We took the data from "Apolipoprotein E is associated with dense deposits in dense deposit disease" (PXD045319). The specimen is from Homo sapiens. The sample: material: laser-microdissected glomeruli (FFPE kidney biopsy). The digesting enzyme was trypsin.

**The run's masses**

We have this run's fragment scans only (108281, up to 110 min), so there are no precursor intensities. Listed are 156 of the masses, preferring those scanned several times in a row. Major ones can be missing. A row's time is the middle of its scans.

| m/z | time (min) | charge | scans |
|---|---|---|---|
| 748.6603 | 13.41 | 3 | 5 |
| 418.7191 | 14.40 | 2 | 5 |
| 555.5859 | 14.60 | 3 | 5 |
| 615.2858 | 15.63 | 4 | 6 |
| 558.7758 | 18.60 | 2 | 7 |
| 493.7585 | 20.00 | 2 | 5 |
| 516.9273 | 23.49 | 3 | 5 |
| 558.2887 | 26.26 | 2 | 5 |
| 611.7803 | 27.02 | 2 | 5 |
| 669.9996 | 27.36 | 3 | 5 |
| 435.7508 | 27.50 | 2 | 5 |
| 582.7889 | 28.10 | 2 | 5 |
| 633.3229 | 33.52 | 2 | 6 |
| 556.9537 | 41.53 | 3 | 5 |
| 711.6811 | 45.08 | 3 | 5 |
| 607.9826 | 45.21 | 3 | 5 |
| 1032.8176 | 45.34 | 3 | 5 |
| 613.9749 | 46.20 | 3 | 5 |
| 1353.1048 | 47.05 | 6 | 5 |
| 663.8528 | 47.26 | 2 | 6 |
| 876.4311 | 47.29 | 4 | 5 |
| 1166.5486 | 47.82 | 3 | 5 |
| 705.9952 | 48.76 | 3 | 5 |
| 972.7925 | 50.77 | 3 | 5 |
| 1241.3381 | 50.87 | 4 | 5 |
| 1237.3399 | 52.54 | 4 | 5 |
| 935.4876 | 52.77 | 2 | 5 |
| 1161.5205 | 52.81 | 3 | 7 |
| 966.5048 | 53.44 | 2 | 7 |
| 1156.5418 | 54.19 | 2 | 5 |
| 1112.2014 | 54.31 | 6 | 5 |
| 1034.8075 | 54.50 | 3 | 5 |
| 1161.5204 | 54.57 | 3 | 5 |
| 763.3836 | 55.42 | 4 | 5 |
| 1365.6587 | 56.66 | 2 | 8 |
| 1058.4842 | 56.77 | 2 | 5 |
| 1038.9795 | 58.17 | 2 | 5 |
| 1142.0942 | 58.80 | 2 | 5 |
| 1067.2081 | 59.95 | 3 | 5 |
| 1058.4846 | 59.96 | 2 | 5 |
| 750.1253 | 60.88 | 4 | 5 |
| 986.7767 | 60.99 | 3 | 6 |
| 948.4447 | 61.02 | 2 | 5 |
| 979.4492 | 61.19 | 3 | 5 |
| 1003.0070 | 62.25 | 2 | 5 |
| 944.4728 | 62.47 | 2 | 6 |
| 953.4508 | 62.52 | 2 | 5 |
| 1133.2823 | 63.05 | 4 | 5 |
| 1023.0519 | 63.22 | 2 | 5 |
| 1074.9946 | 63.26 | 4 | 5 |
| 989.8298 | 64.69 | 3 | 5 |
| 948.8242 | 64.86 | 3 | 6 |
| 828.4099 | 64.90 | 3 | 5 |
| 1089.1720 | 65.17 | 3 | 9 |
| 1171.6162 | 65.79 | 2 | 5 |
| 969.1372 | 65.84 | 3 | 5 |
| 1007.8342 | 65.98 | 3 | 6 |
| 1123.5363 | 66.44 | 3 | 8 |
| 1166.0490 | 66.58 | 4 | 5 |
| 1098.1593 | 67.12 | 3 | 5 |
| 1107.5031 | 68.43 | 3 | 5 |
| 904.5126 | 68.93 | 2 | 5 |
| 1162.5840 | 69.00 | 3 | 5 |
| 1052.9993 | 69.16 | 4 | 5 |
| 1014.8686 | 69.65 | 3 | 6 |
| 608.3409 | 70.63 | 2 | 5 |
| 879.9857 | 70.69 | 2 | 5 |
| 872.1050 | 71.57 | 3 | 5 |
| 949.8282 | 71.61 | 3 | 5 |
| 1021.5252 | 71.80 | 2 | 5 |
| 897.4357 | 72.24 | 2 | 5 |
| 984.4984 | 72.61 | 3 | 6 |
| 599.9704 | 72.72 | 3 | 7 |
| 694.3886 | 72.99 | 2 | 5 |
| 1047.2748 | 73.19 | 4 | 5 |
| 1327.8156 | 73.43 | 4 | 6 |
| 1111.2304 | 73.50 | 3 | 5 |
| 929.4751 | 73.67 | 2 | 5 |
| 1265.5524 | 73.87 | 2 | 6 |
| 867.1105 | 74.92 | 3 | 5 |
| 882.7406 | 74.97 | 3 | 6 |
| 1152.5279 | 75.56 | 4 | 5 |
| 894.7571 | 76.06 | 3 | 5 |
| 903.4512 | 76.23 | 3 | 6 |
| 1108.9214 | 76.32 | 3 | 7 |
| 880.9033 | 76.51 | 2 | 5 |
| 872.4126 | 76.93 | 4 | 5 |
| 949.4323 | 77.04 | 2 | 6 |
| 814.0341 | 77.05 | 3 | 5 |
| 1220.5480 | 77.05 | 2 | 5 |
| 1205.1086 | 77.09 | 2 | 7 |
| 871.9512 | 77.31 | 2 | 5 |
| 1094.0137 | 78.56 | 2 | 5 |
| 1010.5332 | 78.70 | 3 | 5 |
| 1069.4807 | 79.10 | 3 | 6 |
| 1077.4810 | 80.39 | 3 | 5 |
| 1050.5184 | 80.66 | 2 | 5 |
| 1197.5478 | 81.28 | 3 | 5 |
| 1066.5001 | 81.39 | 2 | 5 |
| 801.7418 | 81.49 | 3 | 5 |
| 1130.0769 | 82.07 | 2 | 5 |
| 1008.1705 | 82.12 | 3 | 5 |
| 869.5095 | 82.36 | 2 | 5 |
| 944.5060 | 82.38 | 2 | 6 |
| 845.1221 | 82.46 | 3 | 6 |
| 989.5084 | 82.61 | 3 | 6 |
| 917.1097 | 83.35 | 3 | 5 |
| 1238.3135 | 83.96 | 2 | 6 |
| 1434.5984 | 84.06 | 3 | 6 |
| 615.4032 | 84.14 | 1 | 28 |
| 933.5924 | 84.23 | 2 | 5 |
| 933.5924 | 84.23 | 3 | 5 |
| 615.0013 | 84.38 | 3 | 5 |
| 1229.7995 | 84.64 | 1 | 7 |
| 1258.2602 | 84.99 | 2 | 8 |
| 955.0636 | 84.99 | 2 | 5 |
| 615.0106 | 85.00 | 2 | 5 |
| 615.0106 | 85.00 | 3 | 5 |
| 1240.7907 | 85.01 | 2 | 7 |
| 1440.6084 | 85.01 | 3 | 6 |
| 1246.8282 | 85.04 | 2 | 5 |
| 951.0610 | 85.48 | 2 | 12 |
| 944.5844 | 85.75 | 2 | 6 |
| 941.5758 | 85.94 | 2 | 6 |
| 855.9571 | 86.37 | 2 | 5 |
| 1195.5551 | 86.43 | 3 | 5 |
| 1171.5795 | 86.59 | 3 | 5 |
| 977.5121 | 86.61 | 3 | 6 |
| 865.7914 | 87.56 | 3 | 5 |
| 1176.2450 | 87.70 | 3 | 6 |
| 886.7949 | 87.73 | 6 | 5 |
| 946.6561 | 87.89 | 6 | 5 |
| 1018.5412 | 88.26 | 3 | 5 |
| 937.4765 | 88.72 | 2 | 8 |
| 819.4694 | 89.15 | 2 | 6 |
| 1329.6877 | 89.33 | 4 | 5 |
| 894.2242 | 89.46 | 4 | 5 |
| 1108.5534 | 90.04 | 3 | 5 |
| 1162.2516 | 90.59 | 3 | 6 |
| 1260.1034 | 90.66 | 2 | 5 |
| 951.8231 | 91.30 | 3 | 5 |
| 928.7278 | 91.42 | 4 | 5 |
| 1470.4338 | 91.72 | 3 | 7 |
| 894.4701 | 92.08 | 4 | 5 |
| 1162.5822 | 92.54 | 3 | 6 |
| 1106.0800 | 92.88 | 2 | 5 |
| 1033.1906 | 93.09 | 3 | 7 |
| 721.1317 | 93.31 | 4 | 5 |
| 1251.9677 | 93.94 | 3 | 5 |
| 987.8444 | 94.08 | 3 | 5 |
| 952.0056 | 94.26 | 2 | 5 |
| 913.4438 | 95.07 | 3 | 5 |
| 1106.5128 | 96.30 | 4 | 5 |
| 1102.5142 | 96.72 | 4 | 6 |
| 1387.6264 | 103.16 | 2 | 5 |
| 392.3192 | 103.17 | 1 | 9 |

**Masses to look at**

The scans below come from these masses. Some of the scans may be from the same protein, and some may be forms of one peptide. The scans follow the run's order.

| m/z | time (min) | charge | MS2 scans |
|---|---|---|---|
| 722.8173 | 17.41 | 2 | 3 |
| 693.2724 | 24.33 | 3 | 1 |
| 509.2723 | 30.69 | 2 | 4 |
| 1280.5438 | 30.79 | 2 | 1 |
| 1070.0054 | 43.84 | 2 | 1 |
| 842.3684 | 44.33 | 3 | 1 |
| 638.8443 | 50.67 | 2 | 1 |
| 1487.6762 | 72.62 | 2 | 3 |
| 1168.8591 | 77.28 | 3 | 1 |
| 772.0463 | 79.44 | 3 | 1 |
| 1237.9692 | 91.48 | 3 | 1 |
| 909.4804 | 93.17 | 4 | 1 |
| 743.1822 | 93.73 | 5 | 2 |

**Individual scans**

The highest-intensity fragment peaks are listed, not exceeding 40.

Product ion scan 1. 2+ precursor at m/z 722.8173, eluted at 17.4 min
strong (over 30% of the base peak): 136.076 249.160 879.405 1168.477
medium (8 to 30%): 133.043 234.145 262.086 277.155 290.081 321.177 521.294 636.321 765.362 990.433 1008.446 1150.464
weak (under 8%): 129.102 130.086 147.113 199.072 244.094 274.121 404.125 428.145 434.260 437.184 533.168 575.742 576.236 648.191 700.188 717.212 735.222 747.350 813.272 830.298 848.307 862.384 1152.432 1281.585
Fragment matches: {"129.10": "y1-H2O", "130.09": "y1-NH3", "133.04": "imm(C(cam))", "136.08": "imm(Y)", "147.11": "y1", "234.15": "y2", "244.09": "internal EN", "249.16": "a2", "262.09": "internal C[+57.0215]E-CO", "274.12": "internal IC[+57.0215]", "277.16": "b2", "290.08": "internal C[+57.0215]E", "321.18": "y3", "404.13": "internal C[+57.0215]EN", "434.26": "y4", "437.18": "b3", "521.29": "y5", "533.17": "internal C[+57.0215]ENQ[+0.9840]", "575.74": "y10-H2O²⁺", "636.32": "y6", "747.35": "y7-H2O", "765.36": "y7", "862.38": "y8-NH3", "879.41": "y8", "990.43": "y9-H2O", "1008.45": "y9", "1150.46": "y10-H2O", "1168.48": "y10"}
Leading candidate: YIC[+57.0215]ENQ[+0.9840]DSISSK
Estimated confidence: 95%
Source protein: Albumin (ALB, P02768)

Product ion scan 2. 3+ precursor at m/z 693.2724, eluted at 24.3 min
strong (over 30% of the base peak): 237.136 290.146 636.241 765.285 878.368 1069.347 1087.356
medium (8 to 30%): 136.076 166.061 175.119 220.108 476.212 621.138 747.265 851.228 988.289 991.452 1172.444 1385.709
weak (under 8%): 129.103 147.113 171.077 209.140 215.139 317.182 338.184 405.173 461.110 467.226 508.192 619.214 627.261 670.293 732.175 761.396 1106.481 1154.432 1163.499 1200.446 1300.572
Fragment matches: {"175.12": "y1", "209.14": "a2", "237.14": "b2", "290.15": "y2", "338.18": "b3", "405.17": "y3", "461.11": "internal C[+47.9847]HGD", "467.23": "b4", "476.21": "y4", "619.21": "y5-NH3", "627.26": "b5", "636.24": "y5", "765.29": "y6", "878.37": "y7", "991.45": "y8", "1069.35": "b9-H2O", "1087.36": "b9", "1106.48": "y9", "1163.50": "y10", "1172.44": "a10", "1200.45": "b10", "1300.57": "y11"}
Leading candidate: VHTEC[+57.0215]C[+47.9847]HGDLLEC[+57.0215]ADDR
Estimated confidence: 90%
Source protein: Albumin (ALB, P02768)

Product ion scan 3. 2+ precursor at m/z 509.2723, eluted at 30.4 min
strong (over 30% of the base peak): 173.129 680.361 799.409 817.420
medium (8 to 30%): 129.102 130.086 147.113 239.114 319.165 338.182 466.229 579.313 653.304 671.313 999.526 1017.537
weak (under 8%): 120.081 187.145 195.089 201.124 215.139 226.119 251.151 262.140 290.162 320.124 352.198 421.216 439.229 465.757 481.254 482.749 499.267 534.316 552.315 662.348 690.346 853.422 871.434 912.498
Fragment matches: {"120.08": "imm(F)", "129.10": "y1-H2O", "130.09": "y1-NH3", "147.11": "y1", "173.13": "a2", "187.15": "internal TL-CO", "201.12": "b2", "215.14": "internal TL", "239.11": "internal HT", "251.15": "internal LH", "262.14": "y2", "290.16": "y5²⁺", "319.17": "y3", "320.12": "internal FGD", "338.18": "b3", "352.20": "internal LHT", "421.22": "b4-H2O", "439.23": "b4", "465.76": "y8²⁺", "466.23": "y4", "499.27": "internal HTLF", "552.32": "b5", "579.31": "y5", "662.35": "y6-H2O", "680.36": "y6", "799.41": "y7-H2O", "817.42": "y7", "853.42": "b8-H2O", "871.43": "b8", "912.50": "y8-H2O", "1017.54": "precursor"}
Leading candidate: SLHTLFGDK
Estimated confidence: 99%
Source protein: Albumin (ALB, P02768)

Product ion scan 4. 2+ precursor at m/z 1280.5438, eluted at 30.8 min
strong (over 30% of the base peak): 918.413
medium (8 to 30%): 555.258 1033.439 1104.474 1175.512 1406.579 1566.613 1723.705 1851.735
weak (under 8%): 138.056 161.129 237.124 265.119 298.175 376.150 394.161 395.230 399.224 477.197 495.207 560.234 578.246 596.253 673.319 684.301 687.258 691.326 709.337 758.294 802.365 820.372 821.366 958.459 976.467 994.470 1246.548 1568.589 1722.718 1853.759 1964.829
Fragment matches: {"237.12": "a2", "265.12": "b2", "376.15": "b3-H2O", "394.16": "b3", "477.20": "b4-H2O", "495.21": "b4", "578.25": "b5-H2O", "596.25": "b5", "687.26": "internal PHEC[+57.0215]Y", "691.33": "b6-H2O", "709.34": "b6", "758.29": "internal PHEC[+57.0215]YA", "820.37": "b7-H2O", "1033.44": "y17²⁺", "1722.72": "y14", "1851.74": "y15", "1964.83": "y16"}
Leading candidate: TYETTLEK[+42.0106]C[+57.0215]C[+57.0215]AAADPHEC[+57.0215]YAK
Estimated confidence: 30%
Source protein: Albumin (ALB, P02768), if the peptide is right

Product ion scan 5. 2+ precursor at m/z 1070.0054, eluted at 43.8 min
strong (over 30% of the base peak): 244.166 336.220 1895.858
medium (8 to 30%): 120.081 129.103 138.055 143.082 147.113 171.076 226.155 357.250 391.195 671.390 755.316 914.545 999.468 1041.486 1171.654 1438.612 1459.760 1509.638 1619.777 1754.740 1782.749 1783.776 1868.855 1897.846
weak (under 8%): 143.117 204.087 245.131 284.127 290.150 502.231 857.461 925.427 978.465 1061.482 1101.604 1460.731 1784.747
Fragment matches: {"120.08": "imm(F)", "129.10": "y1-H2O", "143.08": "b2", "147.11": "y1", "226.16": "y2-H2O", "244.17": "y2", "290.15": "b3", "357.25": "y3", "391.20": "b4", "502.23": "b5-H2O", "755.32": "b14²⁺", "914.55": "y8", "925.43": "y16²⁺", "1061.48": "precursor-NH3²⁺", "1171.65": "y11", "1438.61": "b13", "1459.76": "y13", "1509.64": "b14", "1619.78": "y14", "1782.75": "b16", "1895.86": "b17"}
Leading candidate: AAFTEC[+57.0215]C[+57.0215]QAADK[+14.0157]AAC[+57.0215]LLPK
Estimated confidence: 85%
Source protein: Albumin (ALB, P02768)

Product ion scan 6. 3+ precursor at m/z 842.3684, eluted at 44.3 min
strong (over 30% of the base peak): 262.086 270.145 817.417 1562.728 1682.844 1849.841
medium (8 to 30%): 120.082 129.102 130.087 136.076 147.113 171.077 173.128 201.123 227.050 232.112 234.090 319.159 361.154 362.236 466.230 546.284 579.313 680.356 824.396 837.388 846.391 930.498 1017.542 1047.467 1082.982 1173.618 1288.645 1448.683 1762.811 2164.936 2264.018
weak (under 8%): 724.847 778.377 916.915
Against scan 3, this peptide measures about 1507.55 Da heavier. Shared peaks include that scan's y1, y3, y4, y5, y6 and y7.
Fragment matches: {"120.08": "imm(F)", "129.10": "y1-H2O", "130.09": "y1-NH3", "147.11": "y1", "173.13": "internal SL-CO", "201.12": "internal SL", "234.09": "a2", "262.09": "b2", "319.16": "y3", "361.15": "b3", "466.23": "y4", "579.31": "y5", "680.36": "y6", "724.85": "y12²⁺", "817.42": "y7", "837.39": "y14-H2O²⁺", "846.39": "y14²⁺", "916.92": "y16-NH3²⁺", "930.50": "y8", "1017.54": "y9", "1047.47": "y18²⁺", "1082.98": "y19²⁺", "1173.62": "y10", "1288.65": "y11", "1448.68": "y12", "1562.73": "y13", "1762.81": "y15", "1849.84": "y16", "2164.94": "y19", "2264.02": "y20"}
Leading candidate: TC[+57.0215]VADESAENC[+57.0215]DK[+27.9949]SLHTLFGDK
Estimated confidence: 90%
Source protein: Albumin (ALB, P02768)

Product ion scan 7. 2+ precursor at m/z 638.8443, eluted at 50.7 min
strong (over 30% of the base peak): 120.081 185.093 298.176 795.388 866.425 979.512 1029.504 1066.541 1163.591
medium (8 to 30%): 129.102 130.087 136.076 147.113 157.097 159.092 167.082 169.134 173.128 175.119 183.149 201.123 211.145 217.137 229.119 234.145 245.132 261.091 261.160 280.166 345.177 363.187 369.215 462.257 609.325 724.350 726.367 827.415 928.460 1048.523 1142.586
Fragment matches: {"120.08": "imm(F)", "129.10": "y1-H2O", "130.09": "y1-NH3", "147.11": "y1", "157.10": "internal PS-CO", "167.08": "internal PS-H2O", "173.13": "internal SL-CO", "183.15": "a2", "185.09": "internal PS", "201.12": "internal SL", "211.15": "b2", "229.12": "internal VE", "234.15": "y2", "280.17": "b3-H2O", "298.18": "b3", "345.18": "y3-H2O", "363.19": "y3", "369.22": "internal PSLA", "462.26": "y4", "609.33": "y5", "724.35": "y6", "795.39": "y7", "866.43": "y8", "979.51": "y9", "1048.52": "y10-H2O", "1066.54": "y10", "1163.59": "y11"}
Leading candidate: LPSLAADFVESK
Estimated confidence: 99%
Source protein: Albumin (ALB, P02768)

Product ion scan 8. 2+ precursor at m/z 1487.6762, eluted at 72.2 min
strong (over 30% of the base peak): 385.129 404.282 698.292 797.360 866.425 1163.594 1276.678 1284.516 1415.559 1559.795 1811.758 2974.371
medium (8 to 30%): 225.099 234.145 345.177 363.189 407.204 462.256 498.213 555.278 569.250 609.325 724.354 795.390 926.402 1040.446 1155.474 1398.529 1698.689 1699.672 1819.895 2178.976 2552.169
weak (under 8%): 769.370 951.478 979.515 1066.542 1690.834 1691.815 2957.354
Against scan 7, this peptide measures about 1697.66 Da heavier. Shared peaks include that scan's y4, y5, y6, y7, y8, y9, y10 and y11.
Fragment matches: {"225.10": "b2", "234.15": "y2", "345.18": "y3-H2O", "363.19": "y3", "385.13": "b3", "462.26": "y4", "498.21": "b4", "555.28": "internal PSLAAD", "569.25": "b5", "609.33": "y5", "698.29": "b6", "724.35": "y6", "769.37": "a7", "795.39": "y7", "797.36": "b7", "866.43": "y8", "926.40": "b8", "979.52": "y9", "1040.45": "b9", "1066.54": "y10", "1155.47": "b10", "1163.59": "y11", "1276.68": "y12", "1284.52": "b11", "1398.53": "b12-NH3", "1415.56": "b12", "1559.80": "y15", "1690.83": "y16", "1811.76": "b16"}
Leading candidate: SHC[+57.0215]IAEVENDEMPADLPSLAADFVESK
Estimated confidence: 99%
Source protein: Albumin (ALB, P02768)

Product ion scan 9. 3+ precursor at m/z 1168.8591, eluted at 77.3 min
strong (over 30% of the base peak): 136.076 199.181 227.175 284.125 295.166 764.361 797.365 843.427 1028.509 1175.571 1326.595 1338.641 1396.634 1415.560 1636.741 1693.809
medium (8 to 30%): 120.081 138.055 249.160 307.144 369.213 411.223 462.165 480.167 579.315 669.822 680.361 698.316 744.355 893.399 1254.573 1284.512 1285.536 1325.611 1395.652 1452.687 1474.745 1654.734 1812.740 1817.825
Fragment matches: {"120.08": "imm(F)", "284.13": "internal PAD", "307.14": "y2", "369.21": "internal PSLA", "764.36": "y6", "797.37": "b7", "893.40": "y7", "1175.57": "y21²⁺", "1254.57": "y10", "1284.51": "b11", "1325.61": "y11", "1395.65": "y25-NH3²⁺", "1396.63": "y12", "1415.56": "b12", "1693.81": "y15"}
Leading candidate: SHC[+57.0215]IAEVENDEMPADLPSLAADFVESK[+27.9949]DVC[+57.0215]K
Estimated confidence: 40%
Source protein: Albumin (ALB, P02768), if the peptide is right

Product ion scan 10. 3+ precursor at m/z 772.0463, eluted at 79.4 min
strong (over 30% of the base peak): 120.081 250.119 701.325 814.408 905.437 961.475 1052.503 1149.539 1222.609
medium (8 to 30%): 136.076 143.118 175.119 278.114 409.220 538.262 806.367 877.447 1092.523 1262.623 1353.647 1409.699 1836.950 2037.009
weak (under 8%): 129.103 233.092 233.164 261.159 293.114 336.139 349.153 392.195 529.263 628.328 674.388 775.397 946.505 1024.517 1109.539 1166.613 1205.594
Fragment matches: {"120.08": "imm(F)", "136.08": "imm(Y)", "175.12": "y1", "233.16": "internal FL-CO", "250.12": "a2", "261.16": "internal FL", "278.11": "b2", "293.11": "internal YE", "336.14": "internal GMF", "349.15": "b3", "392.20": "y3-NH3", "409.22": "y3", "538.26": "y4", "701.33": "y5", "806.37": "b7", "814.41": "y6", "905.44": "b8", "961.48": "y7", "1052.50": "b9", "1092.52": "y8", "1149.54": "y9", "1205.59": "b11-NH3", "1222.61": "b11", "1262.62": "y10", "1353.65": "b12", "1409.70": "y11", "1836.95": "y15", "2037.01": "y17"}
Leading candidate: NYAEAK[+14.0157]DVFLGMFLYEYAR
Estimated confidence: 60%
Could also be: NYAEAKD[+14.0157]VFLGMFLYEYAR (prob. 15%); NYAE[+14.0157]AKDVFLGMFLYEYAR (prob. 10%)
Source protein: Albumin (ALB, P02768)

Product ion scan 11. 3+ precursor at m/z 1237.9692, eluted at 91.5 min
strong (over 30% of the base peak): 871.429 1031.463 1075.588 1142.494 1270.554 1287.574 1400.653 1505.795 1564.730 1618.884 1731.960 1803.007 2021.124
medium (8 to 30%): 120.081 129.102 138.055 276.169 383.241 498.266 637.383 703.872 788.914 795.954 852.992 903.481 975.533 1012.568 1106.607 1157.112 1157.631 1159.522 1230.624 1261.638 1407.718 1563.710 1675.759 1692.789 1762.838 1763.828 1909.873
Fragment matches: -
Leading candidate: unassigned

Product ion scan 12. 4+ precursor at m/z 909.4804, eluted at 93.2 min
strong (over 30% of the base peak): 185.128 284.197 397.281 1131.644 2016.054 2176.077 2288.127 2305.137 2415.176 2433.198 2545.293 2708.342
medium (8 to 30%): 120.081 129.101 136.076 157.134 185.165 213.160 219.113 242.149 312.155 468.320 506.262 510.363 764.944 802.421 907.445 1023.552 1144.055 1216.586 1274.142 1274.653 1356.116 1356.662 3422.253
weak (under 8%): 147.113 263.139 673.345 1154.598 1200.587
Fragment matches: {"120.08": "imm(F)", "129.10": "y1-H2O", "136.08": "imm(Y)", "147.11": "y1", "157.13": "a2", "185.13": "b2", "185.17": "internal LV-CO", "213.16": "internal LV", "219.11": "internal AF", "242.15": "internal LQ", "284.20": "b3", "397.28": "b4", "510.36": "b5", "1144.06": "y19-NH3²⁺", "1216.59": "y20²⁺", "2016.05": "y17", "2176.08": "y18", "2415.18": "y20-NH3", "2545.29": "y21", "2708.34": "y22"}
Leading candidate: ALVLIAFAQYLQQC[+57.0215]PFEDHVK[+14.0157]LVNEVTEFAK
Estimated confidence: 20%
Could also be: ALVLIAFAQYLQQC[+57.0215]PFEDHVKLVNE[+14.0157]VTEFAK (prob. 5%); ALVLIAFAQYLQQC[+57.0215]PFEDHVKLVNEVTE[+14.0157]FAK (prob. 5%); ALVLIAFAQYLQQC[+57.0215]PFE[+14.0157]DHVKLVNEVTEFAK (prob. 5%)
Source protein: Albumin (ALB, P02768), if the peptide is right

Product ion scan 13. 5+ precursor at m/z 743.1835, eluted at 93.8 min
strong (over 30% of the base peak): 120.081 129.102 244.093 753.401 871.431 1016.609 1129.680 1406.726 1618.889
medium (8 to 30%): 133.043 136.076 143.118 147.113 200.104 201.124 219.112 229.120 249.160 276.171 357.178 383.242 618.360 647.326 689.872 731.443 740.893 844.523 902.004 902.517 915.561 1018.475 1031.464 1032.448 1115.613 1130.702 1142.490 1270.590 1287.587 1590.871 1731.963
Fragment matches: -
Leading candidate: not identified

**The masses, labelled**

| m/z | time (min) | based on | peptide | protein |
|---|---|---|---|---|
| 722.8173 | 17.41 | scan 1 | YIC[+57.0215]ENQ[+0.9840]DSISSK | ALB |
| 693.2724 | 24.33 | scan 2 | VHTEC[+57.0215]C[+47.9847]HGDLLEC[+57.0215]ADDR | ALB |
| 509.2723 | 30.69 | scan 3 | SLHTLFGDK | ALB |
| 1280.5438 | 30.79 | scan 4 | TYETTLEK[+42.0106]C[+57.0215]C[+57.0215]AAADPHEC[+57.0215]YAK (only a guess) | ALB, if the peptide is right |
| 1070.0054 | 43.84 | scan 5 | AAFTEC[+57.0215]C[+57.0215]QAADK[+14.0157]AAC[+57.0215]LLPK | ALB |
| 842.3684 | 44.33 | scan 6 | TC[+57.0215]VADESAENC[+57.0215]DK[+27.9949]SLHTLFGDK | ALB |
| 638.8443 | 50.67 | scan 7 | LPSLAADFVESK | ALB |
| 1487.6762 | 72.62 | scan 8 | SHC[+57.0215]IAEVENDEMPADLPSLAADFVESK | ALB |
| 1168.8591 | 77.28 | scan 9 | SHC[+57.0215]IAEVENDEMPADLPSLAADFVESK[+27.9949]DVC[+57.0215]K (only a guess) | ALB, if the peptide is right |
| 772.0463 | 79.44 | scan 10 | NYAEAK[+14.0157]DVFLGMFLYEYAR (site uncertain) | ALB |
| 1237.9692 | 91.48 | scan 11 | unassigned | - |
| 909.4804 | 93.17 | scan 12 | ALVLIAFAQYLQQC[+57.0215]PFEDHVK[+14.0157]LVNEVTEFAK (only a guess) | ALB, if the peptide is right |
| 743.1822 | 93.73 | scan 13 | unassigned | - |

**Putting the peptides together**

- Scans 1, 2, 3, 5, 6, 7, 8 and 10: 8 peptides of Albumin (ALB, P02768). These scans cover residues 76-97, 187-205, 265-281, 287-298, 311-337 and 342-360 of its 609 residues. Scans 4, 9 and 12 may belong here too.